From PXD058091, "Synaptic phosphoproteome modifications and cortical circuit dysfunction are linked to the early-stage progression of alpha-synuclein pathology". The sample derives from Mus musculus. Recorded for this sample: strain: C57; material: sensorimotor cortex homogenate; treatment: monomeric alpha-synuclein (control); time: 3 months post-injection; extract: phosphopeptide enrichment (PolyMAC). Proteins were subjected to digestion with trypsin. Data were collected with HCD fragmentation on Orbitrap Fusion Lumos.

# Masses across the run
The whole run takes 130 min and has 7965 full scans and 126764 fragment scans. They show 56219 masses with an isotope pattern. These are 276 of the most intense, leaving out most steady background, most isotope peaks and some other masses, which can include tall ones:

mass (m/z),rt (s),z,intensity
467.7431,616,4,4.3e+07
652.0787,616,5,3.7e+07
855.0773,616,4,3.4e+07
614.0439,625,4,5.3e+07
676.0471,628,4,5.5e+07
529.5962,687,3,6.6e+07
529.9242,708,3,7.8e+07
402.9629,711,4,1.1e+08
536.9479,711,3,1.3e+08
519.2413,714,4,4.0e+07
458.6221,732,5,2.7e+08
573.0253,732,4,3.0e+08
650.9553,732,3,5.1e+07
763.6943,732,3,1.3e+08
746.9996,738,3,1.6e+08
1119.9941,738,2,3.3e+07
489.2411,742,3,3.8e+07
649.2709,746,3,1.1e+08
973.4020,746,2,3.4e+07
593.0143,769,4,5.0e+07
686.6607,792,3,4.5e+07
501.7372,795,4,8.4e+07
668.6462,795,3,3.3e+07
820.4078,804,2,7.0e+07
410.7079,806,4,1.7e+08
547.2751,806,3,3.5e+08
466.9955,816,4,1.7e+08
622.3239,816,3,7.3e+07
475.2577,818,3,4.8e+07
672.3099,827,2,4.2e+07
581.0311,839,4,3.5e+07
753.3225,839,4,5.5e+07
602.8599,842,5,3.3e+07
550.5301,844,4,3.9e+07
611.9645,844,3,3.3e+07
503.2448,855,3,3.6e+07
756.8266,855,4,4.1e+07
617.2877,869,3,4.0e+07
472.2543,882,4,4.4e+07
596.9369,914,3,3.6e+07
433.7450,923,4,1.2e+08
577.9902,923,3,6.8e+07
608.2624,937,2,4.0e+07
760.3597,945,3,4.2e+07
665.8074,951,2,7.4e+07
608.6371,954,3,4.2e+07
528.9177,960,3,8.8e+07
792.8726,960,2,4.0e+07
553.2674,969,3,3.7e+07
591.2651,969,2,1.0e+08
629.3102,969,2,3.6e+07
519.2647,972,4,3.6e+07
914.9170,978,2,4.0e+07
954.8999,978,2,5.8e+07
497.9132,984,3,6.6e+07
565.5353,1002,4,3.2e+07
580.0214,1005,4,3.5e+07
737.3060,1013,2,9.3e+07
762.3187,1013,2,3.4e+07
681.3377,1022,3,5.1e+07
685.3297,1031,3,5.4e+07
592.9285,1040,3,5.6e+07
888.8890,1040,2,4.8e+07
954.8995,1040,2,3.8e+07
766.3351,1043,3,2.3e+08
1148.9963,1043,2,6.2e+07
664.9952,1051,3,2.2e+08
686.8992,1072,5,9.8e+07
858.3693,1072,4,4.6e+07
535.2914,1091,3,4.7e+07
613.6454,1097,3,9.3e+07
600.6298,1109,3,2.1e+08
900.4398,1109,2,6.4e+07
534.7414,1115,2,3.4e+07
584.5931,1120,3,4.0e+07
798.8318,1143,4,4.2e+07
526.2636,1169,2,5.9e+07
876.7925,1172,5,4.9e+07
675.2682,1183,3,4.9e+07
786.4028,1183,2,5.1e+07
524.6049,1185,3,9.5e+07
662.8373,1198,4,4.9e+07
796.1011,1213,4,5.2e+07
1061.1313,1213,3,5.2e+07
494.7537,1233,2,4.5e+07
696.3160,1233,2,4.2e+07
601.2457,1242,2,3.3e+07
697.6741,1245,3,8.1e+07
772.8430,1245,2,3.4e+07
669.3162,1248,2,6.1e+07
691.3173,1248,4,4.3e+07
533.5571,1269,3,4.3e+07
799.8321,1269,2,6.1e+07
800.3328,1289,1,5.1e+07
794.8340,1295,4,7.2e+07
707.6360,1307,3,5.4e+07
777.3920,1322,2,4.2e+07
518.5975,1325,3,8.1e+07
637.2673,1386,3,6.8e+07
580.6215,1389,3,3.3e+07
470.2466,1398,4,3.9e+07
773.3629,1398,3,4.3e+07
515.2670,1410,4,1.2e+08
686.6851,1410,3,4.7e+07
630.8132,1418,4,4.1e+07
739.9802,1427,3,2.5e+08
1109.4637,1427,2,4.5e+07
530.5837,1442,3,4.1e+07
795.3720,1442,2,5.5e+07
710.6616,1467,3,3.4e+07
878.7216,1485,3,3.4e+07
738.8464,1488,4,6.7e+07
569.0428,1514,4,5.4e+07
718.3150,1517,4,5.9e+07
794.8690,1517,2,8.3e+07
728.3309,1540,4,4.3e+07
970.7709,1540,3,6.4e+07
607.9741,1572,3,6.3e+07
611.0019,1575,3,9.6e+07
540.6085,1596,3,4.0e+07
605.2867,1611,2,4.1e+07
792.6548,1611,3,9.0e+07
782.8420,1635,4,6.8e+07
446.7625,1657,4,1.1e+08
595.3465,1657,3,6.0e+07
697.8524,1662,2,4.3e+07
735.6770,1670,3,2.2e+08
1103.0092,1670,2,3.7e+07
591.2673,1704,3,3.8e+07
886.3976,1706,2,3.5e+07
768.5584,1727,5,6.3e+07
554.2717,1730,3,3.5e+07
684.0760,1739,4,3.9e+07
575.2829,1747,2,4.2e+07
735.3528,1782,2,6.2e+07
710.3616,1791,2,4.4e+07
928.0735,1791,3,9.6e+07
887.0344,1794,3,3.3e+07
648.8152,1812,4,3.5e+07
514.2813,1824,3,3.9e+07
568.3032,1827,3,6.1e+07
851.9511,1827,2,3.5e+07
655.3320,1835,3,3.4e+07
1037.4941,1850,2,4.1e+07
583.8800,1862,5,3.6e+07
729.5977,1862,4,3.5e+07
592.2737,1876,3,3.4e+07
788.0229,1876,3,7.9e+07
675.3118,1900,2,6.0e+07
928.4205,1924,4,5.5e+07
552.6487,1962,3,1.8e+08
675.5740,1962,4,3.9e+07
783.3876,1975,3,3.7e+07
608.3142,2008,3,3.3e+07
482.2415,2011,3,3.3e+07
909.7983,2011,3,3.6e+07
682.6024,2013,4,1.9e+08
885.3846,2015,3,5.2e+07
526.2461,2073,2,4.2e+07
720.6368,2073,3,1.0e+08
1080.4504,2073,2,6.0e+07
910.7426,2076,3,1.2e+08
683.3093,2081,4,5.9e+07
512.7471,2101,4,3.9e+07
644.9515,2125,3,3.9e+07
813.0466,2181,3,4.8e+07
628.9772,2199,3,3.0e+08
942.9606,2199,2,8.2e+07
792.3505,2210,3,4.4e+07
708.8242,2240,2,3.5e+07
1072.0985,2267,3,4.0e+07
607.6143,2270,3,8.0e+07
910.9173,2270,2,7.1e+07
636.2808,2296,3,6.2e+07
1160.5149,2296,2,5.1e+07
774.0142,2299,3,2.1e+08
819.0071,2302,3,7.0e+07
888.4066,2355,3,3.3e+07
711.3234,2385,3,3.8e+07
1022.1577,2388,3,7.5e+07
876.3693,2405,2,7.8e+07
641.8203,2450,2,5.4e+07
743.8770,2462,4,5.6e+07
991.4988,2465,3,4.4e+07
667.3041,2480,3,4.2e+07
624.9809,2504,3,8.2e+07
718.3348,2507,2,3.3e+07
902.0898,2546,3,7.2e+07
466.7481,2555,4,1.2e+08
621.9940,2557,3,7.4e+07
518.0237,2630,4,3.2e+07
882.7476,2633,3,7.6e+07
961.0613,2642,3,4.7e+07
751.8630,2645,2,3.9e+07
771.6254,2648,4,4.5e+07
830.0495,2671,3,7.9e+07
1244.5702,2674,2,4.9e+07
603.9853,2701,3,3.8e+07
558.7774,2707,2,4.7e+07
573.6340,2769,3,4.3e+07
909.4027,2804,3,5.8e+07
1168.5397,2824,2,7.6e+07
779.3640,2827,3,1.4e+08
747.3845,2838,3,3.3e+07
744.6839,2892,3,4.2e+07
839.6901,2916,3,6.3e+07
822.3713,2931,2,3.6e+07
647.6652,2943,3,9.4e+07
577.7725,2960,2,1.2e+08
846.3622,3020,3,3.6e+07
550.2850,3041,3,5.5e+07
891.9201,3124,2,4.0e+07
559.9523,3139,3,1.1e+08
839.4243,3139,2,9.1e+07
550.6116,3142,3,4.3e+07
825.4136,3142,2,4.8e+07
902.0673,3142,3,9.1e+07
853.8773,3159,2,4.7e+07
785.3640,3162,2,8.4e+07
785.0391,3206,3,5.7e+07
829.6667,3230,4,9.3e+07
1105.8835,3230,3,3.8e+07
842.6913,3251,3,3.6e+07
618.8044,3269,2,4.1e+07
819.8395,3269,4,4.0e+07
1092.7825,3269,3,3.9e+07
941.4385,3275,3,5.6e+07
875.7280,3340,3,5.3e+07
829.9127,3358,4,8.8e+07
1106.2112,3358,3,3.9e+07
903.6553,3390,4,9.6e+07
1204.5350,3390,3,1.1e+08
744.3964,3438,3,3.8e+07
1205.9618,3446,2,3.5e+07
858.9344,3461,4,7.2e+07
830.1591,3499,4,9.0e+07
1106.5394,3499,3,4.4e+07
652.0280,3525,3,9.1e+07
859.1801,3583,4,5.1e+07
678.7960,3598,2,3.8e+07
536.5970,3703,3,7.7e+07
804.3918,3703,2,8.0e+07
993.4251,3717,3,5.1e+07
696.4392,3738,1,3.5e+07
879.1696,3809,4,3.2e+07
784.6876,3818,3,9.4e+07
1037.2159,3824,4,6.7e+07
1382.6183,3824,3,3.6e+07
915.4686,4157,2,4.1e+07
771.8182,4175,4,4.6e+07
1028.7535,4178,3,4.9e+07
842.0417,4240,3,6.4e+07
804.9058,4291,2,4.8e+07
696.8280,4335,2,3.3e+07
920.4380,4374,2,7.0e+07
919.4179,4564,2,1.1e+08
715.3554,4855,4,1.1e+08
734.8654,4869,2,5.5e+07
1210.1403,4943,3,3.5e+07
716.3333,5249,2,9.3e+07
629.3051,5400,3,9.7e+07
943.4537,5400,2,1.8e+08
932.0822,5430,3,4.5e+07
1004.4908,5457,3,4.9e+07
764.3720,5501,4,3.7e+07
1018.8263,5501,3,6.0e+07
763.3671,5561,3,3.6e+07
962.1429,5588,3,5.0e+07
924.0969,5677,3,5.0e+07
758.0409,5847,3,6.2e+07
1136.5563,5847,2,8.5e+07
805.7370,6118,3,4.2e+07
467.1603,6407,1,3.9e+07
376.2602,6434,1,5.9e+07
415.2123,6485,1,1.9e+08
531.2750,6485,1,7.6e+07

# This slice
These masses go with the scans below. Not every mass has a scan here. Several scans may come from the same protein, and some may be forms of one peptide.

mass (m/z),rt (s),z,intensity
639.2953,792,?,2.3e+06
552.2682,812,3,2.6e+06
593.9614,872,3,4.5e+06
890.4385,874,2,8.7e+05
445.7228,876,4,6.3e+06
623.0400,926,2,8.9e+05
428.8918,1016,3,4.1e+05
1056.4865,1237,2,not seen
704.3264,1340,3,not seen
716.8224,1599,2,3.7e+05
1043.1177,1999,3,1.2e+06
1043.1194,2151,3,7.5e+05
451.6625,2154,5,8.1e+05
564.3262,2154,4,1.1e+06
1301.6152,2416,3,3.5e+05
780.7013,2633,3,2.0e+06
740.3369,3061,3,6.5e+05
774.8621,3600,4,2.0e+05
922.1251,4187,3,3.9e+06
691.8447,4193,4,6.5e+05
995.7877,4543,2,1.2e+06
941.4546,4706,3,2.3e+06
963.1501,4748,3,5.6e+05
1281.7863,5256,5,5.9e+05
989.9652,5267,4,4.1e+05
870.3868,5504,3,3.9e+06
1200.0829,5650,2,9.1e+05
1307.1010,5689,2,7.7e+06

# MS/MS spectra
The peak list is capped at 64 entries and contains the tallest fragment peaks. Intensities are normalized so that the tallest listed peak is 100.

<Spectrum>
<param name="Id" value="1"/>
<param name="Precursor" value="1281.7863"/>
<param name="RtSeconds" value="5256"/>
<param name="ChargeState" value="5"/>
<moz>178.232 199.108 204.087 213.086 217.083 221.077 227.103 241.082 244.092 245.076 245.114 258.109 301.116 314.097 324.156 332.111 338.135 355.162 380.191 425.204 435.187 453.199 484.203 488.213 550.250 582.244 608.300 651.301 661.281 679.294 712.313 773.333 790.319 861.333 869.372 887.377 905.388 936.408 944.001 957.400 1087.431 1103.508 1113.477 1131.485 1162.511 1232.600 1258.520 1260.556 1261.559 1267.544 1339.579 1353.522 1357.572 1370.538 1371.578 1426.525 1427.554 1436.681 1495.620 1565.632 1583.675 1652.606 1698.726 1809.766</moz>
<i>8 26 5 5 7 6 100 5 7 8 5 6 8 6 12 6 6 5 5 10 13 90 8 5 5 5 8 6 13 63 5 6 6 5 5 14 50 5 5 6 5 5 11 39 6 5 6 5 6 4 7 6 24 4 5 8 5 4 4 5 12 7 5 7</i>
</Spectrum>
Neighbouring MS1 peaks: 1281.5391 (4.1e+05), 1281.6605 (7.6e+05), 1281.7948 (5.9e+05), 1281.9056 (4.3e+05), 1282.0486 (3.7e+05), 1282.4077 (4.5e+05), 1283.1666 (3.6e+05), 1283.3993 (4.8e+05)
Candidates, best first: no reliable match

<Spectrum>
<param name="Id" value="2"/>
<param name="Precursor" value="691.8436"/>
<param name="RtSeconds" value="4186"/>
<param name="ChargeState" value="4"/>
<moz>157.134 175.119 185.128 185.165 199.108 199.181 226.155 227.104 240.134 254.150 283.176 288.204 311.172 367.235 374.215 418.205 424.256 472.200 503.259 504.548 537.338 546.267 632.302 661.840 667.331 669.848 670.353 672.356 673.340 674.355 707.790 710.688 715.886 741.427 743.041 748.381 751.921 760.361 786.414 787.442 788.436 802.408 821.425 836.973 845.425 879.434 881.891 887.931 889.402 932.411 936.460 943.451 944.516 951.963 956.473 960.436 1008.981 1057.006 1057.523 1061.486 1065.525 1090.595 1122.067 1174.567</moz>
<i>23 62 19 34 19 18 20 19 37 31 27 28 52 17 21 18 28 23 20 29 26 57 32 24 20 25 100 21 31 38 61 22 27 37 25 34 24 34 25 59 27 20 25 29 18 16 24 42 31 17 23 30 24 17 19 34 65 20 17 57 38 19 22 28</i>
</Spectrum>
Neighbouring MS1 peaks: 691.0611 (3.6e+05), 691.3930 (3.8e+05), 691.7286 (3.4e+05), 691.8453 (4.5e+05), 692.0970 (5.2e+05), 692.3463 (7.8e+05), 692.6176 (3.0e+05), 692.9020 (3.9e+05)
Candidates, best first:
1. GIS[+79.9663]ALLLNQGN[+0.9840]GDKKITAEQEEAQR - 90%
Protein: Sodium/calcium exchanger 2 (Slc8a2, Q8K596)
Peak identities:
internal AL-28 157.134
y1 175.119
internal AL 185.128
b3-98 240.134
b4-98 311.172
y3 374.215
b5-98 424.256
y4 503.259
b6-98 537.338
y5 632.302
y19^3+ 710.688
y12^2+ 715.886
y20^3+ 748.381
y6 760.361
b8-17 845.425
y16^2+ 887.931
y7 889.402
y17-17^2+ 943.451
y17^2+ 951.963
y8 960.436
y18^2+ 1008.981
y19-17^2+ 1057.006
y9 1061.486
y19^2+ 1065.525
y20^2+ 1122.067
y10 1174.567

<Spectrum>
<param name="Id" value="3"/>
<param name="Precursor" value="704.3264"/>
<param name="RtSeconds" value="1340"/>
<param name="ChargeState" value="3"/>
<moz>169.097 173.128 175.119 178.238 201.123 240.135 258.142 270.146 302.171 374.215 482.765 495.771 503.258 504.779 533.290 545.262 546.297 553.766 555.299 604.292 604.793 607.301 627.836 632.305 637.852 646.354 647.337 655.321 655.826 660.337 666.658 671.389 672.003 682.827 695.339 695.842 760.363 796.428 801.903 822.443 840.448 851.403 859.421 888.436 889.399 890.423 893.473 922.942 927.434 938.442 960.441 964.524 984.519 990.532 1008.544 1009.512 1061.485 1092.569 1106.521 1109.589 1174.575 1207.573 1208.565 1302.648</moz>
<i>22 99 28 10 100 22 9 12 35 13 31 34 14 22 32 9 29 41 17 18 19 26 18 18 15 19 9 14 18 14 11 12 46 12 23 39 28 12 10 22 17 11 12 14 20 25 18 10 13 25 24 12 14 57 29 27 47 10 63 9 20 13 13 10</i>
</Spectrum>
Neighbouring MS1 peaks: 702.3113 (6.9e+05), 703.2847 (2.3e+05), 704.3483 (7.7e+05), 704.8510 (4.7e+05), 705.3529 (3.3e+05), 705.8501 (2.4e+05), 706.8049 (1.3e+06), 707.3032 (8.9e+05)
Candidates, best first:
1. GIS[+79.9663]GNGDKKITAEQEEAQR - 90%
Protein: a variant or close relative of Sodium/calcium exchanger 2 (Slc8a2, Q8K596)
Peak identities:
y1 175.119
b3-98 240.135
y3 374.215
y4 503.258
y5 632.305
y6 760.363
y14^2+ 801.903
y7 889.399
y8 960.441
y9 1061.485
y10 1174.575
y11 1302.648

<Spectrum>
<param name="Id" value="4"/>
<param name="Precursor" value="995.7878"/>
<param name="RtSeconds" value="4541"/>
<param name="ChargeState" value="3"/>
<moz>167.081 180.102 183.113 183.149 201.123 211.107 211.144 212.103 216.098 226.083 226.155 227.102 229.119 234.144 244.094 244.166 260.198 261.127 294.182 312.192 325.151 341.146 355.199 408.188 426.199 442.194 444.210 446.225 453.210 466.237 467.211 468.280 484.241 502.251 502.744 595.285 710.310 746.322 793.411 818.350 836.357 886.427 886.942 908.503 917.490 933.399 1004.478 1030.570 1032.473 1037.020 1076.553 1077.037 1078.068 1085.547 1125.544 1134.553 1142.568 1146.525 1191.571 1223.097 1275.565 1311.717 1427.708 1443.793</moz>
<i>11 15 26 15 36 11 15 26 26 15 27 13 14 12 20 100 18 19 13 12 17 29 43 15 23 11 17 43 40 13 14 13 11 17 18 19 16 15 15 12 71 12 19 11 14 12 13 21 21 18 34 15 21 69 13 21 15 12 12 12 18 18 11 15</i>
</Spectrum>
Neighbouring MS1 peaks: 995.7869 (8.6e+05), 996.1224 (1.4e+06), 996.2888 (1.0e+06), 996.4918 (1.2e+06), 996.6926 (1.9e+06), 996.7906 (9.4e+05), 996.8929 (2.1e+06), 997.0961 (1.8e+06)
Candidates, best first:
1. EVNTC[+57.0215]NPSTITGTLSRLS[+79.9663]LDEDEEPK - 45%
2. EVNTC[+57.0215]NPSTITGTLS[+79.9663]RLSLDEDEEPK - 20%
3. EVNTC[+57.0215]NPSTIT[+79.9663]GTLSRLSLDEDEEPK - 10%
4. EVNTC[+57.0215]NPSTITGT[+79.9663]LSRLSLDEDEEPK - 10%
Protein: Adhesion G protein-coupled receptor B2 (Adgrb2, Q8CGM1)
Peak identities, taking the likeliest candidate:
a2 201.123
b2-18 211.107
y2-18 226.155
b2 229.119
y2 244.166
b3-18 325.151
y3-18 355.199
b4-18 426.199
b4 444.210
y4-18 484.241
y4 502.251
y6 746.322
y19-98^2+ 1037.020
y20-98^2+ 1085.547
y21-98^2+ 1142.568

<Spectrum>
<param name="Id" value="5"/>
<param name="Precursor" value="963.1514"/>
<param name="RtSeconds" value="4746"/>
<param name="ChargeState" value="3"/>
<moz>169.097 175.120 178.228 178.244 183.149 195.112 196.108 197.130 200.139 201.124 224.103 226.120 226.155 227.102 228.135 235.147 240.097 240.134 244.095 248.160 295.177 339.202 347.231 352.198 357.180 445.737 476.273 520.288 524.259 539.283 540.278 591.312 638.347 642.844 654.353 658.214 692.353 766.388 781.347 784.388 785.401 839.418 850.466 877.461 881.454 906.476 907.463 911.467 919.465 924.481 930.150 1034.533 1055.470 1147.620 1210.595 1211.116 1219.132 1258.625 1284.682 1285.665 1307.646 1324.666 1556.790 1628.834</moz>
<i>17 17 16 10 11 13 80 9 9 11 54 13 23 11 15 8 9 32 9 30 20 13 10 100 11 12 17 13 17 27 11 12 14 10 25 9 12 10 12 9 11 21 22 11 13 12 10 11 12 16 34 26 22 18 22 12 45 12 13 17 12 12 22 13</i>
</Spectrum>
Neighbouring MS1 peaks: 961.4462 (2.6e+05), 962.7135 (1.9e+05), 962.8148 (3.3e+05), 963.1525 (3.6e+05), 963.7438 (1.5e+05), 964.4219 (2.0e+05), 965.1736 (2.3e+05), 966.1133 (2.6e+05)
Candidates, best first:
1. GS[+79.9663]PKPAAVEAVTAAGSQHIQTLTDEVTK at M+1 - 90%
Protein: Methionine--tRNA ligase, cytoplasmic (Mars1, Q68FL6)
Peak identities:
b3-98 224.103
internal PAA 240.134
y2 248.160
internal PAAV 339.202
y3 347.231
b4-98 352.198
b10-98^2+ 445.737
y4 476.273
b6-98 520.288
internal PAAVEA 539.283
y11^2+ 642.844
y6 692.353
y8 906.476
precursor-98^3+ 930.150
y9 1034.533
y10 1147.620
y24^2+ 1219.132
y11 1284.682
y14 1556.790

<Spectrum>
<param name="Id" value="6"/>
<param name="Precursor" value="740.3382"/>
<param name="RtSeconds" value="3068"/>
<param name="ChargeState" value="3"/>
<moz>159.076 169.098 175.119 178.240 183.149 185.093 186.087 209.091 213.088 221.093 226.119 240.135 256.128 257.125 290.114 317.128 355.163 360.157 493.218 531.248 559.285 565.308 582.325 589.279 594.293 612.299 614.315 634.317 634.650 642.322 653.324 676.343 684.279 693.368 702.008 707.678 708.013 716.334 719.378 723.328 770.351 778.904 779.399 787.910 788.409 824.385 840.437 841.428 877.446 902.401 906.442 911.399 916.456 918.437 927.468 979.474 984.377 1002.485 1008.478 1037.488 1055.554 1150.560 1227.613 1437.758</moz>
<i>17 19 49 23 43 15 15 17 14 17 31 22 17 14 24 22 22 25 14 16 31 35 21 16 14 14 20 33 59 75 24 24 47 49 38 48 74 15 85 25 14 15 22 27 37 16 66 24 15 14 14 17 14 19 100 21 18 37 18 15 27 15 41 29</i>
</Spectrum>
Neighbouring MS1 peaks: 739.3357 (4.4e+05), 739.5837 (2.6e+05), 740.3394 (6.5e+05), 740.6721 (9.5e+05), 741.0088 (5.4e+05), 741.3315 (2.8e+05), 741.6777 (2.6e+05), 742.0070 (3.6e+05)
Candidates, best first:
1. YGS[+79.9663]QEHPIGDKSFQNYIR - 99%
Protein: Ras GTPase-activating protein 3 (Rasa3, Q60790)
Peak identities:
y1 175.119
b2 221.093
b3-98 290.114
y4 565.308
y10^2+ 614.315
y5-17 676.343
b6-98 684.279
y5 693.368
precursor-98^3+ 707.678
precursor-98^3+ isotope 708.013
y12^2+ 719.378
y13-18^2+ 778.904
y13-17^2+ 779.399
y13^2+ 787.910
y13^2+ isotope 788.409
y6 840.437
y15^2+ 916.456
y7 927.468
y17-98^2+ 979.474
y8 1055.554
y10 1227.613
y12 1437.758

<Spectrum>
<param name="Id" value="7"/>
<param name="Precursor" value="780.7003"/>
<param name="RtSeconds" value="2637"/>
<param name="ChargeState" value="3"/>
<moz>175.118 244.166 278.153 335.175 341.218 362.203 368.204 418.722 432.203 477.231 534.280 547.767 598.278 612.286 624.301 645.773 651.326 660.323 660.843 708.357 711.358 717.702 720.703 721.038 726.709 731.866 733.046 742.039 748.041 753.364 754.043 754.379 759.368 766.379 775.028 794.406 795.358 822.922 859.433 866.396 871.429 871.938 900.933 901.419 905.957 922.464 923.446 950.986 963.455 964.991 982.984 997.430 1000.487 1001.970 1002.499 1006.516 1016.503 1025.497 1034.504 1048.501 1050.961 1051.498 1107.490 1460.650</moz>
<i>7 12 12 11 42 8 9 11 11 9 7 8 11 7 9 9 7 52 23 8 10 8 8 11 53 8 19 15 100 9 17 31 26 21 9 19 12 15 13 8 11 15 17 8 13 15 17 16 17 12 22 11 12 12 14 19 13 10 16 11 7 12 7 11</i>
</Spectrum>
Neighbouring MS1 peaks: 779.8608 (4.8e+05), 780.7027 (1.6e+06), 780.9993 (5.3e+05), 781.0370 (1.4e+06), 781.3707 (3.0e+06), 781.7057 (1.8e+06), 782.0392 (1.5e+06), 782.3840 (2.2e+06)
Candidates, best first:
1. M[+15.9949]QRPS[+79.9663]LPDLSRPNTASGTGMK - 90%
Protein: WAS/WASL-interacting protein family member 2 (Wipf2, Q6PEV3)
Peak identities:
y2 278.153
y3 335.175
b3-64 368.204
b3 432.203
b5-98 598.278
b6-98 711.358
precursor-98^3+ 748.041
precursor-64^3+ 759.368
y15^2+ 766.379
precursor-17^3+ 775.028
y16^2+ 822.922
y9 866.396
y18-98^2+ 905.957
b8-98 923.446
y10 963.455
b19-98^2+ 982.984
b20-98^2+ 1048.501

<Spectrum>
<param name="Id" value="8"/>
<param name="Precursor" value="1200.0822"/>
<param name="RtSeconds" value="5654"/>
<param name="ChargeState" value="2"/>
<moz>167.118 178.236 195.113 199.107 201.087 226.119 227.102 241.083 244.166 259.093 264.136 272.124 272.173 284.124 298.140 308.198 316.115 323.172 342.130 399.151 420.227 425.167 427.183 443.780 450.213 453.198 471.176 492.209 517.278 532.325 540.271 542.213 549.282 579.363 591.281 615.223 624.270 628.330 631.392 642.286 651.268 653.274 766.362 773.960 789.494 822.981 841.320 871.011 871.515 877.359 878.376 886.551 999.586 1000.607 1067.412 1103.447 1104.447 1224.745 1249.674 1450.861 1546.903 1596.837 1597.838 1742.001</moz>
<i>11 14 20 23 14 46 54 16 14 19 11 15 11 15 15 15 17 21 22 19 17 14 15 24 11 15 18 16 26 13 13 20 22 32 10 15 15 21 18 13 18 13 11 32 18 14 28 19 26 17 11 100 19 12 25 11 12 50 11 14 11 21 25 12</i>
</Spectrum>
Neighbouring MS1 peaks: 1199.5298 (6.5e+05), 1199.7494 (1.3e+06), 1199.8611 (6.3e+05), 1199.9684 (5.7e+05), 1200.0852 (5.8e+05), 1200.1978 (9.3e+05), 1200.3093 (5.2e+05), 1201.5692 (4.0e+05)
Candidates, best first:
1. NTFEVIPVTSSGS[+79.9663]PVGDVPFIR at M+1 - 45%
2. NTFEVIPVTSS[+79.9663]GSPVGDVPFIR at M+1 - 5%
3. NTFEVIPVTS[+79.9663]SGSPVGDVPFIR at M+1 - 5%
Protein: Disco-interacting protein 2 homolog B (Dip2b, Q3UH60), if the peptide is right
Peak identities, taking the likeliest candidate:
b4 492.209
y4 532.325
b5 591.281
y5 631.392
y16-98 1596.837
y16-98 isotope 1597.838

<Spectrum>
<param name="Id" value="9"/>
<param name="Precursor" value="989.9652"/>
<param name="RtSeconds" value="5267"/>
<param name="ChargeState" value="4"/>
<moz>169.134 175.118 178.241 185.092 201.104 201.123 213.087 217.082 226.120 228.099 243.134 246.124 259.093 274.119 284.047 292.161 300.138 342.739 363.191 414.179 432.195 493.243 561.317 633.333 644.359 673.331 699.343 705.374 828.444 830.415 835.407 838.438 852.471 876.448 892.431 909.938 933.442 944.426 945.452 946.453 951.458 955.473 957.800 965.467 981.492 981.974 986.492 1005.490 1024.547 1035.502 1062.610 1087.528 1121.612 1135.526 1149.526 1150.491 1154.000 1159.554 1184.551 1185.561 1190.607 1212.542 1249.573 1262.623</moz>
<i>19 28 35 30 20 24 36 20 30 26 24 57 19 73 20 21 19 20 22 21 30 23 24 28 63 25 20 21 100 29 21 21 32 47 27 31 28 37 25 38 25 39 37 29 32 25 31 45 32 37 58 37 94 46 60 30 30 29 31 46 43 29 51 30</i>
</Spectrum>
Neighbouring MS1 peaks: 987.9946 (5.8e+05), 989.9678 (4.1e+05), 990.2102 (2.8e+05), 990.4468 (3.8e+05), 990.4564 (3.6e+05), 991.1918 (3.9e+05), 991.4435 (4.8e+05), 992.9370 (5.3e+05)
Candidates, best first:
1. SWASLFHDSKPSASSPMAY[+79.9663]VETKC[+57.0215]SPPVPSPLASEK at M+1 - 55%
2. SWASLFHDSKPSASSPMAYVETKC[+57.0215]S[+79.9663]PPVPSPLASEK at M+1 - 20%
3. SWASLFHDSKPSASS[+79.9663]PMAYVETKC[+57.0215]SPPVPSPLASEK at M+1 - 5%
Protein: Ubiquitin carboxyl-terminal hydrolase 10 (Usp10, P52479), if the peptide is right
Peak identities, taking the likeliest candidate:
a2 246.124
b2 274.119
internal PMA 300.138
y3 363.191
b4-18 414.179
b4 432.195
y11^2+ 561.317
y6 644.359
y8 828.444
b8 944.426
y10 1024.547
y11 1121.612
b10 1159.554
y21^2+ 1184.551

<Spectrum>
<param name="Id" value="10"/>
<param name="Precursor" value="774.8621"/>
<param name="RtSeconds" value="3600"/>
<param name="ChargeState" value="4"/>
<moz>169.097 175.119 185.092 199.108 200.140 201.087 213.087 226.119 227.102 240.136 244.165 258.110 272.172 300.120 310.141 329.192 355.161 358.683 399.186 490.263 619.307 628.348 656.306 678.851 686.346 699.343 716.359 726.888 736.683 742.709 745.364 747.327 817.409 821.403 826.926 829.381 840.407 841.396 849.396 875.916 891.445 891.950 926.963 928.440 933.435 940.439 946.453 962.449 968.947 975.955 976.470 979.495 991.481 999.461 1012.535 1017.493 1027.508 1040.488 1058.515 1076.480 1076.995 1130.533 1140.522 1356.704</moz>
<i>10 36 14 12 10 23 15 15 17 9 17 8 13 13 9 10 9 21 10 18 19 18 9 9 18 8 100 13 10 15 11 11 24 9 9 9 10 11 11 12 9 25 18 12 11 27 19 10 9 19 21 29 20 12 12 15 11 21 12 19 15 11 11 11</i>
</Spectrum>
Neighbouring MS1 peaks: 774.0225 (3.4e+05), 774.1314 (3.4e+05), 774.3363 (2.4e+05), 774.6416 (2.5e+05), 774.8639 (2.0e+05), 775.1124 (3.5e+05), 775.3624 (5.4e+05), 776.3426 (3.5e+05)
Candidates, best first:
1. [+42.0106]-AADVSVTHRPPLS[+79.9663]PEAEAEAETPETVDR - 95%
Protein: Ribonucleoprotein PTB-binding 1 (Raver1, Q9CW46)
Peak identities:
y1 175.119
b2 185.092
internal TP 199.108
internal EA 201.087
internal PE 227.102
b3 300.120
y6^2+ 358.683
b4 399.186
y4 490.263
y5 619.307
b7 686.346
y6-17 699.343
y6 716.359
b14-98^2+ 726.888
y7 817.409
b16-98^2+ 826.926
b15^2+ 840.407
b16^2+ 875.916
b17-98^2+ 891.445
b18-98^2+ 926.963
y8-18 928.440
b17^2+ 940.439
y8 946.453
b18^2+ 975.955
b9 979.495
b19-98^2+ 991.481
y9-18 999.461
y9 1017.493
b19^2+ 1040.488
b21^2+ 1140.522

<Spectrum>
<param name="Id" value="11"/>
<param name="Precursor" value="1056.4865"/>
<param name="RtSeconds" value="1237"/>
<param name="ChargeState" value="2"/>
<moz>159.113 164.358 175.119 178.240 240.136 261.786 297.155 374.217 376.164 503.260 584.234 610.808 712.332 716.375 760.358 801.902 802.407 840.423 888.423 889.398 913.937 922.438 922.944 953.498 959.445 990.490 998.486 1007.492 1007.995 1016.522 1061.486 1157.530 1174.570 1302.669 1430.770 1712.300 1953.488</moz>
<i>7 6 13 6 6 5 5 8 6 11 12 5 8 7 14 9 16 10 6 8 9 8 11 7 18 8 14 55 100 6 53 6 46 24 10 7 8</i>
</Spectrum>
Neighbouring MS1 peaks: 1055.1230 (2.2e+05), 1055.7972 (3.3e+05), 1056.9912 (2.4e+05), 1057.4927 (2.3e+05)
Against scan 3, this peptide measures about 1.00 Da heavier. The peaks in common include that scan's y3, y4, y6, y7, y9, y10, y11 and y14^2+.
Candidates, best first:
1. GIS[+79.9663]GN[+0.9840]GDKKITAEQEEAQR - 90%
Protein: a variant or close relative of Sodium/calcium exchanger 2 (Slc8a2, Q8K596)
Peak identities:
y1 175.119
b3-98 240.136
b4-98 297.155
y3 374.217
y4 503.260
b7-98 584.234
b8-98 712.332
y6 760.358
y14^2+ 801.902
y14^2+ isotope 802.407
b9-98 840.423
y7 889.398
y17-98^2+ 922.438
y17-98^2+ isotope 922.944
b10-98 953.498
precursor-98^2+ 1007.492
precursor-98^2+ isotope 1007.995
y9 1061.486
y10-17 1157.530
y10 1174.570
y11 1302.669
y12 1430.770

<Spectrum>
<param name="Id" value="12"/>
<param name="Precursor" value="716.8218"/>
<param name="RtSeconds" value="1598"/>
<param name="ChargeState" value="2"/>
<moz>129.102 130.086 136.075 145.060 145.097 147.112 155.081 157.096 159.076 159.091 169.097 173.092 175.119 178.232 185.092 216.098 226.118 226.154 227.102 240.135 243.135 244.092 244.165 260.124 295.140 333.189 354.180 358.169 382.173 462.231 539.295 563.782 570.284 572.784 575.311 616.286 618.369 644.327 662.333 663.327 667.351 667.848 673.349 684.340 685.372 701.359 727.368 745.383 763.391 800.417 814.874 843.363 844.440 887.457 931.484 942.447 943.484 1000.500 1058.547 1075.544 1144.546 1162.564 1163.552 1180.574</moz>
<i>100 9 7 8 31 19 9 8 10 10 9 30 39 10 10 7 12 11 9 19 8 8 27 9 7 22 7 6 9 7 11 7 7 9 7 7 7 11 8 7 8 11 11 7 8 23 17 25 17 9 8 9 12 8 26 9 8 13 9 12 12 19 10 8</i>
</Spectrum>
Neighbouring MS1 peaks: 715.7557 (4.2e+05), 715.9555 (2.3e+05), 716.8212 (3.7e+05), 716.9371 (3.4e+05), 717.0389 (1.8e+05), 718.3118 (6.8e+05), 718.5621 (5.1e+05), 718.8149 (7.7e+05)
Candidates, best first:
1. TASGSSVTS[+79.9663]LEGTR - 80%
2. TASGSSVT[+79.9663]SLEGTR - 15%
Protein: Protein NDRG1 (Ndrg1, Q62433)
Peak identities, taking the likeliest candidate:
a2 145.097
b2-18 155.081
b2 173.092
y1 175.119
internal ASG 216.098
b3 260.124
y3 333.189
y4 462.231
y5 575.311
y7-98 745.383
y7 843.363
y9-98 931.484
y11-98 1075.544
y12-98 1162.564

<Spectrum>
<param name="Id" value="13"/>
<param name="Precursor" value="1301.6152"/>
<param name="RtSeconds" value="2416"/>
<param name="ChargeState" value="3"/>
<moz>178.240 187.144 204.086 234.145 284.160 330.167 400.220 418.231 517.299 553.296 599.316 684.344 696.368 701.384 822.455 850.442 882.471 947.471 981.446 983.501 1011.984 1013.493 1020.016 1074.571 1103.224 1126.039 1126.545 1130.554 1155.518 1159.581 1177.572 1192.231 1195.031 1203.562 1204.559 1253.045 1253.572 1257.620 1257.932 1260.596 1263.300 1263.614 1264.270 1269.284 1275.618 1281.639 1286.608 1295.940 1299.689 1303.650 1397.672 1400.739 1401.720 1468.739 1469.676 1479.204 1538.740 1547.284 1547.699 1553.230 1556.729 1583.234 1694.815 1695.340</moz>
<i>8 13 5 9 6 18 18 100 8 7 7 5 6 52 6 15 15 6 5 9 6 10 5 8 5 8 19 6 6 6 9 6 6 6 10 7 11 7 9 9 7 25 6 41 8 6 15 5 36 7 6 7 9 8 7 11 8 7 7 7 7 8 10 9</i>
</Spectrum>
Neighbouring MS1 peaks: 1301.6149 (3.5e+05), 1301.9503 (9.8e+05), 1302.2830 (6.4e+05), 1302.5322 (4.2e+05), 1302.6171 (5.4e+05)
Candidates, best first:
1. TIDLGAAAHYTGDKAS[+79.9663]PDQNASTHTPQSSAKPSVPSSK - 85%
Protein: Clathrin interactor 1 (Clint1, Q99KN9)
Peak identities:
a2 187.144
y2 234.145
internal PSV 284.160
b3 330.167
y4-18 400.220
y4 418.231
y5 517.299
b6-18 553.296
internal PQSSAK 599.316
y7 701.384
b9 850.442
y19-17^2+ 947.471
b10 1013.493
y20^2+ 1020.016
y11 1074.571
y22^2+ 1126.039
y22^2+ isotope 1126.545
b25-98^2+ 1253.572
b13 1286.608
precursor-17^3+ 1295.940
y13 1299.689
b14-17 1397.672
y14 1400.739

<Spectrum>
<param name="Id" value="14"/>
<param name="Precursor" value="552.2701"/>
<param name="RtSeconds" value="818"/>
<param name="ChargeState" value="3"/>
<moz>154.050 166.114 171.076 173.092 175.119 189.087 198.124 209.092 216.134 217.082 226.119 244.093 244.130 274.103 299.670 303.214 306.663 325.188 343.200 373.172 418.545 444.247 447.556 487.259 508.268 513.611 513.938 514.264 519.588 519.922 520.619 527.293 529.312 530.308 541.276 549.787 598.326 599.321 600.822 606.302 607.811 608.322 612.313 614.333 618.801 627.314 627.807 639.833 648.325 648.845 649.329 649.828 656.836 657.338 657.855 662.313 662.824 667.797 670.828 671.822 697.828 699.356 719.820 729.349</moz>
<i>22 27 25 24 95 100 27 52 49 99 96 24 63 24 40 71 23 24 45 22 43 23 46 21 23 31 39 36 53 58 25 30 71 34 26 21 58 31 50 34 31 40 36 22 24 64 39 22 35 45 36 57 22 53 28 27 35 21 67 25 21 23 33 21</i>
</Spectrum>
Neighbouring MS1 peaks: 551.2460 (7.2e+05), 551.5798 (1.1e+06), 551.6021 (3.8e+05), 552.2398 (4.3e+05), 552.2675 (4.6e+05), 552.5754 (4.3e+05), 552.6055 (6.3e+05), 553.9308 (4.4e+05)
Candidates, best first:
1. [+42.0106]-SSKVATGS[+79.9663]DIGQARR - 20%
2. [+42.0106]-SSKVAT[+79.9663]GSDIGQARR - 5%
Protein: Guanine nucleotide-binding protein subunit gamma (Gng14, B2RVA4), if the peptide is right
Peak identities, taking the likeliest candidate:
y2^2+ 166.114
b3^2+ 173.092
y1 175.119
a2 189.087
b2 217.082
b4 444.247
b6-18 598.326

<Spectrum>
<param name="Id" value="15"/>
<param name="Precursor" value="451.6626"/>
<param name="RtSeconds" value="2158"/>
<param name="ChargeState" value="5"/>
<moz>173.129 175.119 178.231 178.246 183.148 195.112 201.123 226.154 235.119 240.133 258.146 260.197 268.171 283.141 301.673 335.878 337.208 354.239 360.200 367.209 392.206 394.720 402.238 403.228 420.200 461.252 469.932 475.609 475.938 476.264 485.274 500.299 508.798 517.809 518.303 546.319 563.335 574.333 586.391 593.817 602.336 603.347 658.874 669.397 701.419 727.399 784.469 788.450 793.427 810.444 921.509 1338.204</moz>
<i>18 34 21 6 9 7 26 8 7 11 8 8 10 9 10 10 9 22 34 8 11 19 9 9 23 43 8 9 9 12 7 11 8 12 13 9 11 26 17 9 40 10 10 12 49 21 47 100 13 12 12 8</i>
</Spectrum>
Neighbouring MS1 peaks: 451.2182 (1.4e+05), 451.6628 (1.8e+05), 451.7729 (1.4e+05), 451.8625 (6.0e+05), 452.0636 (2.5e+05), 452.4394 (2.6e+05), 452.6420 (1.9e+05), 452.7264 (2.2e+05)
Candidates, best first:
1. QVRPVTEKLPANHPLLTGQR - 90%
Protein: V-type proton ATPase catalytic subunit A (Atp6v1a, P50516)
Peak identities:
y1 175.119
internal PAN 283.141
y3 360.200
b3-17 367.209
internal PANH 420.200
y4 461.252
b9-17^2+ 517.809
b5-17 563.335
y5 574.333
y11-17^2+ 593.817
y11^2+ 602.336
y12^2+ 658.874
y6-18 669.397
b13-17^2+ 727.399
y7 784.469
b7-17 793.427
b7 810.444

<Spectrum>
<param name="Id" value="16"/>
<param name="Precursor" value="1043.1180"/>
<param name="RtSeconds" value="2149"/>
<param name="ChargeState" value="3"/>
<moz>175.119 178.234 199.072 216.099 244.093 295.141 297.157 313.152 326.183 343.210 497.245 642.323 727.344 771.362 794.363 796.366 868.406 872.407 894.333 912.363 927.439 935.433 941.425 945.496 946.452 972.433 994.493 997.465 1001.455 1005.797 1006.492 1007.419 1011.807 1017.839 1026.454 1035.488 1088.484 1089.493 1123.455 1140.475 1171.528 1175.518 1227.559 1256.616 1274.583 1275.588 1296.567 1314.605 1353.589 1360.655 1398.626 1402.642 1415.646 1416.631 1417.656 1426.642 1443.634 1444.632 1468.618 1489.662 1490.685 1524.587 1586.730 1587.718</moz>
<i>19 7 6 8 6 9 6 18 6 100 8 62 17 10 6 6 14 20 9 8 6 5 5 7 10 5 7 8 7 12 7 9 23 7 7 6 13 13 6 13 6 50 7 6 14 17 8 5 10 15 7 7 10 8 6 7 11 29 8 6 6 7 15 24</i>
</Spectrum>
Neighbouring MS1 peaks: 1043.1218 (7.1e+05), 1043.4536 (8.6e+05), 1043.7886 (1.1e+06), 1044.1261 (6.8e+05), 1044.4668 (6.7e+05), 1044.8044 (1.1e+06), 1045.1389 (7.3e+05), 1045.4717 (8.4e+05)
Candidates, best first:
1. RAAS[+79.9663]ETESLDQGSEPSQVSSETEPSDPAR - 70%
2. RAASET[+79.9663]ESLDQGSEPSQVSSETEPSDPAR - 25%
Protein: E3 ubiquitin-protein ligase HECW2 (Hecw2, Q6I6G8)
Peak identities, taking the likeliest candidate:
y1 175.119
internal SQ 216.099
internal DQ 244.093
y6-17^2+ 313.152
y3-17 326.183
y3 343.210
b5-98 497.245
y6 642.323
b7-98 727.344
y7 771.362
y8 872.407
b8-18 894.333
y9 1001.455
b9-18 1007.419
y10 1088.484
y10 isotope 1089.493
y11 1175.518
b12-98 1227.559
y12 1274.583
y12 isotope 1275.588
b13-98 1314.605
y13 1402.642
b14-98 1443.634
b28-17^2+ 1468.618
y14 1489.662
b14-17 1524.587
y15 1586.730

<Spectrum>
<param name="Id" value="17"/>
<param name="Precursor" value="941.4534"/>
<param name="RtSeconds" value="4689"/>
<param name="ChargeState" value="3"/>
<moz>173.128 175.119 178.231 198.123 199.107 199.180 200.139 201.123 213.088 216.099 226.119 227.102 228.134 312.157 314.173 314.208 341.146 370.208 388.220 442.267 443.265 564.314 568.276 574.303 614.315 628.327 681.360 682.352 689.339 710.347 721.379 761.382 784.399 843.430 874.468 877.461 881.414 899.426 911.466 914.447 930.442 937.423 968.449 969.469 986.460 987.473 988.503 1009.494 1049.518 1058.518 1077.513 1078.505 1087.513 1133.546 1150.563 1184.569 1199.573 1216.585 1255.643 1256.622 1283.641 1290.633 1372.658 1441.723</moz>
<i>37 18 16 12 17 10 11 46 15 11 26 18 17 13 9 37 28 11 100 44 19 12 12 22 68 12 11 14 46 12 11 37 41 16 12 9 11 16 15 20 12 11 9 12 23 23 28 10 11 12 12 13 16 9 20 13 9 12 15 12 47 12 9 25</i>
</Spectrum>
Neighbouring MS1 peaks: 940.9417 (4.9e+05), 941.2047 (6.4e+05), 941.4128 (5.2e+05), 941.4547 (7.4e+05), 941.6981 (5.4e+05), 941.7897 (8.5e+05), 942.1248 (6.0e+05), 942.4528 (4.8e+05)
Candidates, best first:
1. KAVGSMPTAGSAGS[+79.9663]VPENLNLFPEPGSK - 75%
2. KAVGSMPTAGS[+79.9663]AGSVPENLNLFPEPGSK - 15%
Protein: Stromal membrane-associated protein 2 (Smap2, Q7TN29)
Peak identities, taking the likeliest candidate:
b2 200.139
internal AGS 216.099
internal AVG 228.134
internal PEN 341.146
y4-18 370.208
y4 388.220
b5 443.265
b6 574.303
y6 614.315
internal PENLNL 681.360
y13^2+ 721.379
y7 761.382
b9 843.430
y8 874.468
b11-18 969.469
b11 987.473
y9 988.503
b12 1058.518
b14-98 1184.569
b15-98 1283.641
y13 1441.723

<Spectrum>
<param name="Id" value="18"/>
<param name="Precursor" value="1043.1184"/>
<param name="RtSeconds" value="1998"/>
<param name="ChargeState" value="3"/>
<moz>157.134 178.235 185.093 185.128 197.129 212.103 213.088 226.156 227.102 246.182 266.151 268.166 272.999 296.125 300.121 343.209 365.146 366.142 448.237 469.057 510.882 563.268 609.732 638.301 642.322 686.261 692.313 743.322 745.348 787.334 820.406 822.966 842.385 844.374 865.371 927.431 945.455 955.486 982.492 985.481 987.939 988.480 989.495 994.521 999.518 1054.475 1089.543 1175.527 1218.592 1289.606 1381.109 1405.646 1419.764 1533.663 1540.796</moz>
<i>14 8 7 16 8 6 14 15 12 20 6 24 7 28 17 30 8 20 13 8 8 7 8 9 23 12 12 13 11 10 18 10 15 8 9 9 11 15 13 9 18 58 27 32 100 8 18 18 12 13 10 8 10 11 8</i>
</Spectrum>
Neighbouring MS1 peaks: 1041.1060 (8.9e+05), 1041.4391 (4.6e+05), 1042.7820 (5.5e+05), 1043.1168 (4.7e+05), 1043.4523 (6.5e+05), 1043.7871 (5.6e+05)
Candidates, best first:
1. ALT[+79.9663]PDSASSGANPESQEDAETPAKEDSDVK at M+1 - 90%
Peak identities:
a2 157.134
b2 185.128
y2 246.182
b3-98 268.166
internal PDS 300.121
b3 366.142
y4 448.237
y5 563.268
internal PESQED 686.261
y6 692.313
y7 820.406
y18^2+ 987.939
y9 988.480
b12-98 1054.475
y10 1089.543
y11 1218.592
y12 1289.606
y27^2+ 1381.109
y14 1533.663

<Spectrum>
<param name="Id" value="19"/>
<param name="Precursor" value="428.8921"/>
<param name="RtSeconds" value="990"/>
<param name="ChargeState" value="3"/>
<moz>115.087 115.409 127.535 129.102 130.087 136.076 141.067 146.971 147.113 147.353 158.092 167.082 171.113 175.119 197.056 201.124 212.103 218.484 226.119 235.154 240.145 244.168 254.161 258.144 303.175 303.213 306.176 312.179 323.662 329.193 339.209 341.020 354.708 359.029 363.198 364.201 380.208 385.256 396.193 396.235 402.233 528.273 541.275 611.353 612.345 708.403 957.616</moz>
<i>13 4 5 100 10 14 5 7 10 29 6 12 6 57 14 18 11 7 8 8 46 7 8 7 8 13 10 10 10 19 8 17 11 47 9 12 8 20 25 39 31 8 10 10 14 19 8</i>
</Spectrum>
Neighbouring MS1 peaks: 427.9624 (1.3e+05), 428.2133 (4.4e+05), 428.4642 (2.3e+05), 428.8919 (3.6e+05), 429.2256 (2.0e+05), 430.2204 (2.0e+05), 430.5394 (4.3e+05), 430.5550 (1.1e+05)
Candidates, best first:
1. RPRS[+79.9663]PPEPLR - 75%
Protein: Transmembrane protein 200B (Tmem200b, D3Z0P8), if the peptide is right
Peak identities:
y1-17 158.092
y1 175.119
b4-98^2+ 240.145
b2 254.161
y5^2+ 306.176
y6^2+ 354.708
y3 385.256
precursor-98^3+ 396.235
y5 611.353
y6 708.403

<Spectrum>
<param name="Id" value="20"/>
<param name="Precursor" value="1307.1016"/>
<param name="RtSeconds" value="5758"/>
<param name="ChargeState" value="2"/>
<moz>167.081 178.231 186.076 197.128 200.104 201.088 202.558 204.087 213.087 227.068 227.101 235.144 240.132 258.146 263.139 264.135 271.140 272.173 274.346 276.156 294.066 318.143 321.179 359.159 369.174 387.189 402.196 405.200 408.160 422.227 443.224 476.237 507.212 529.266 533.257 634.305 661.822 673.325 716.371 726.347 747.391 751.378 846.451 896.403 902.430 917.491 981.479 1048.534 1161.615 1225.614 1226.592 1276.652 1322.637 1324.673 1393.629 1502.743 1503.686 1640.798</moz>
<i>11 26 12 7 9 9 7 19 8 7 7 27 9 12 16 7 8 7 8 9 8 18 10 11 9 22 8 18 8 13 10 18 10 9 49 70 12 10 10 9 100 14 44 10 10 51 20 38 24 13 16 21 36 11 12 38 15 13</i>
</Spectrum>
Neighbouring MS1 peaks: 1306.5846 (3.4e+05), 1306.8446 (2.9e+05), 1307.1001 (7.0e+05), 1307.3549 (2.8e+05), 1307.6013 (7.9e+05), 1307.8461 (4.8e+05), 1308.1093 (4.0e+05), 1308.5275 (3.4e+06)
Candidates, best first: none found

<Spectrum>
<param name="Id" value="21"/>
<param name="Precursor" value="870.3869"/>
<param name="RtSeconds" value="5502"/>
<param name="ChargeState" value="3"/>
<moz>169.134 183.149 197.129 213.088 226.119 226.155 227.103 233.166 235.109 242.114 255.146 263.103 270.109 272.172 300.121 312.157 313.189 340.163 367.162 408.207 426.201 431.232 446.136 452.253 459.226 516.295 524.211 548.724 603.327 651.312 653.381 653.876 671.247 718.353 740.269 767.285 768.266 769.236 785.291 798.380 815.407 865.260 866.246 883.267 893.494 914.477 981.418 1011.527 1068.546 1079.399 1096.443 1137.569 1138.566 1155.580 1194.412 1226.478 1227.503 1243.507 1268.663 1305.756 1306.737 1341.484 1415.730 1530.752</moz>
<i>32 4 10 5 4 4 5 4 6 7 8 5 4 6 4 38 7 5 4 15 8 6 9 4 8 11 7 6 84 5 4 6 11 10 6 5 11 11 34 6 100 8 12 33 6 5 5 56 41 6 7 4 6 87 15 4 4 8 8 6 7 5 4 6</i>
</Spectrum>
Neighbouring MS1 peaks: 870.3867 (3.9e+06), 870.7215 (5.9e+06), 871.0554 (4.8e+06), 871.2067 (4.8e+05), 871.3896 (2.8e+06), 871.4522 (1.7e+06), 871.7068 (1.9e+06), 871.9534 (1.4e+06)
Candidates, best first:
1. TC[+57.0215]DS[+79.9663]PQNPVDFISGPVPDSPFPR - 75%
2. T[+79.9663]C[+57.0215]DSPQNPVDFISGPVPDSPFPR - 25%
Protein: Ubiquitin carboxyl-terminal hydrolase 10 (Usp10, P52479)
Peak identities, taking the likeliest candidate:
internal PV-28 169.134
internal PV 197.129
internal PD 213.088
internal PQ 226.119
internal DF-28 235.109
internal SGP 242.114
y2-17 255.146
internal DF 263.103
y2 272.172
internal PDS 300.121
internal PVD 312.157
internal PQN 340.163
y7^2+ 408.207
internal NPVD 426.201
b4-98 446.136
internal PVDF 459.226
y4 516.295
y5 603.327
internal PQNPVD 651.312
b6-98 671.247
y6 718.353
b7-98 785.291
y7-17 798.380
y7 815.407
b7-18 865.260
b7-17 866.246
b7 883.267
y8 914.477
b9-98 981.418
y9 1011.527
y10 1068.546
b9 1079.399
b10-98 1096.443
y11-18 1137.569
y11-17 1138.566
y11 1155.580
b10 1194.412
b11-98 1243.507
y12 1268.663
b11 1341.484
y13 1415.730
y14 1530.752

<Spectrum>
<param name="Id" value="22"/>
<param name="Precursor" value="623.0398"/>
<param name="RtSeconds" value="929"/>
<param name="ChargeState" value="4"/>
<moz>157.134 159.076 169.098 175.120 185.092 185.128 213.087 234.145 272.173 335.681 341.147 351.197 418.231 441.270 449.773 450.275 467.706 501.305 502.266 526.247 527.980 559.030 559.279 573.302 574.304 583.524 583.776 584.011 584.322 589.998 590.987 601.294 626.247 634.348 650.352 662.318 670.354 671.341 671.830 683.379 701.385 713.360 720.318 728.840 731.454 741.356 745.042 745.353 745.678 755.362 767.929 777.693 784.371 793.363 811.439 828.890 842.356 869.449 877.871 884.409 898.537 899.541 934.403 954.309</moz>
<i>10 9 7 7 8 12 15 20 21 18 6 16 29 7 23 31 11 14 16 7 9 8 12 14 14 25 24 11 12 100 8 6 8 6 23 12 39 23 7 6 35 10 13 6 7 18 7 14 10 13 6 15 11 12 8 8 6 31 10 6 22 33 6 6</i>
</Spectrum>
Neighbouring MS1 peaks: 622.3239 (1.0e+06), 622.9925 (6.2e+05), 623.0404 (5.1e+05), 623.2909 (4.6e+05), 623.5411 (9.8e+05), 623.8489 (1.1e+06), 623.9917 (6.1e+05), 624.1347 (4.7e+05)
Candidates, best first:
1. ASPDQNASTHT[+79.9663]PQSSAKPSVPSSK - 30%
2. ASPDQNAS[+79.9663]THTPQSSAKPSVPSSK - 30%
3. ASPDQNAST[+79.9663]HTPQSSAKPSVPSSK - 10%
4. AS[+79.9663]PDQNASTHTPQSSAKPSVPSSK - 10%
Protein: Clathrin interactor 1 (Clint1, Q99KN9)
Peak identities, taking the likeliest candidate:
b2 159.076
y2 234.145
y7^2+ 351.197
y4 418.231
y22^4+ 583.524
y22^4+ isotope 583.776
y13^2+ 650.352
y7-18 683.379
y7 701.385
y21^3+ 745.353
y22^3+ 777.693
b18-18^2+ 934.403

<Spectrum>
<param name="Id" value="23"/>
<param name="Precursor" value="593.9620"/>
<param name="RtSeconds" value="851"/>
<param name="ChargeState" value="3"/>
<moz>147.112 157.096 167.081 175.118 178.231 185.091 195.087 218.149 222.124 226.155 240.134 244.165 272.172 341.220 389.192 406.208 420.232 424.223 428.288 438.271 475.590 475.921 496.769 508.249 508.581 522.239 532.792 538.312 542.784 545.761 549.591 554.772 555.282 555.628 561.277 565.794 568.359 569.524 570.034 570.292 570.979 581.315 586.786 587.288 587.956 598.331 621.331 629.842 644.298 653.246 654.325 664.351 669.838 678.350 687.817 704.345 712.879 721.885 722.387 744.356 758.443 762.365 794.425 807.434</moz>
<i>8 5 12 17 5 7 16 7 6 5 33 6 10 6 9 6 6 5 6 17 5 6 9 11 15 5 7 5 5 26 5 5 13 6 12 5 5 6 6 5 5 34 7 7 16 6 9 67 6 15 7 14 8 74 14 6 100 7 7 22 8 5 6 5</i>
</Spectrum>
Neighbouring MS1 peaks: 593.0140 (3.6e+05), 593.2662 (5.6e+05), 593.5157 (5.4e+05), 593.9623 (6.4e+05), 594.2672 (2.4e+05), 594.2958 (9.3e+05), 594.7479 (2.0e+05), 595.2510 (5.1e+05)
Candidates, best first:
1. EKPS[+79.9663]PPGGRPGLSQHR - 90%
Protein: Adhesion G protein-coupled receptor B2 (Adgrb2, Q8CGM1)
Peak identities:
y1 175.118
b2-18 240.134
b4-98 424.223
y14^3+ 508.249
y14^3+ isotope 508.581
y10^2+ 532.792
y11^2+ 581.315
precursor-18^3+ 587.956
y12-17^2+ 621.331
y12^2+ 629.842
y13-98^2+ 664.351
y14-98^2+ 712.879
y7 794.425

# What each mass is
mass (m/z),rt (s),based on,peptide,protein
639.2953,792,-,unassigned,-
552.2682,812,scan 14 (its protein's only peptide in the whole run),[+42.0106]-SSKVATGS[+79.9663]DIGQARR (only a guess),"Gng14, if the peptide is right (rests on one peptide)"
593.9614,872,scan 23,EKPS[+79.9663]PPGGRPGLSQHR,Adgrb2
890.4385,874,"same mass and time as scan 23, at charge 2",EKPS[+79.9663]PPGGRPGLSQHR,Adgrb2
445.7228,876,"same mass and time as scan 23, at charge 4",EKPS[+79.9663]PPGGRPGLSQHR,Adgrb2
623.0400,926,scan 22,ASPDQNASTHT[+79.9663]PQSSAKPSVPSSK (site uncertain),Clint1
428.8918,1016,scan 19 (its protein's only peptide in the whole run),RPRS[+79.9663]PPEPLR (uncertain),"Tmem200b, if the peptide is right (rests on one peptide)"
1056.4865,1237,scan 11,GIS[+79.9663]GN[+0.9840]GDKKITAEQEEAQR,a variant or close relative of Slc8a2
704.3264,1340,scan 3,GIS[+79.9663]GNGDKKITAEQEEAQR,a variant or close relative of Slc8a2
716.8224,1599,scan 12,TASGSSVTS[+79.9663]LEGTR (site uncertain),Ndrg1
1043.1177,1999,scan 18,ALT[+79.9663]PDSASSGANPESQEDAETPAKEDSDVK at M+1,-
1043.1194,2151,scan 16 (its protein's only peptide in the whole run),RAAS[+79.9663]ETESLDQGSEPSQVSSETEPSDPAR (site uncertain),Hecw2 (rests on one peptide)
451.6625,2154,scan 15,QVRPVTEKLPANHPLLTGQR,Atp6v1a
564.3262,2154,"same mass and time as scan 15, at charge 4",QVRPVTEKLPANHPLLTGQR,Atp6v1a
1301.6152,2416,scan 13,TIDLGAAAHYTGDKAS[+79.9663]PDQNASTHTPQSSAKPSVPSSK,Clint1
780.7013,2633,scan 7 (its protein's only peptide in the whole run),M[+15.9949]QRPS[+79.9663]LPDLSRPNTASGTGMK,Wipf2 (rests on one peptide)
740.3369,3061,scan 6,YGS[+79.9663]QEHPIGDKSFQNYIR,Rasa3
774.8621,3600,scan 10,[+42.0106]-AADVSVTHRPPLS[+79.9663]PEAEAEAETPETVDR,Raver1
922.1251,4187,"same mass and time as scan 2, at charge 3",GIS[+79.9663]ALLLNQGN[+0.9840]GDKKITAEQEEAQR,Slc8a2
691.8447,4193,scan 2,GIS[+79.9663]ALLLNQGN[+0.9840]GDKKITAEQEEAQR,Slc8a2
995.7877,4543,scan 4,EVNTC[+57.0215]NPSTITGTLSRLS[+79.9663]LDEDEEPK (site uncertain),Adgrb2
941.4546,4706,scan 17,KAVGSMPTAGSAGS[+79.9663]VPENLNLFPEPGSK (site uncertain),Smap2
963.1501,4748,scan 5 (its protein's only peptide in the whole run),GS[+79.9663]PKPAAVEAVTAAGSQHIQTLTDEVTK at M+1,Mars1 (rests on one peptide)
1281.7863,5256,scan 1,unassigned,-
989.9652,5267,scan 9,SWASLFHDSKPSASSPMAY[+79.9663]VETKC[+57.0215]SPPVPSPLASEK at M+1 (uncertain),"Usp10, if the peptide is right"
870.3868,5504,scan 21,TC[+57.0215]DS[+79.9663]PQNPVDFISGPVPDSPFPR (site uncertain),Usp10
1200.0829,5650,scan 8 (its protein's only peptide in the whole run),NTFEVIPVTSSGS[+79.9663]PVGDVPFIR at M+1 (only a guess),"Dip2b, if the peptide is right (rests on one peptide)"
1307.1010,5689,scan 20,unassigned,-

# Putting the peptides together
- Scans 2, 3 and 11: 2 peptides of Sodium/calcium exchanger 2 (Slc8a2, Q8K596) or of its close relatives.
- Scans 4 and 23: 2 peptides of Adhesion G protein-coupled receptor B2 (Adgrb2, Q8CGM1). These scans cover residues 1252-1277 and 1500-1515 of its 1561 residues.
- Scans 13 and 22: 2 peptides of Clathrin interactor 1 (Clint1, Q99KN9). These scans cover residues 292-329 of its 631 residues.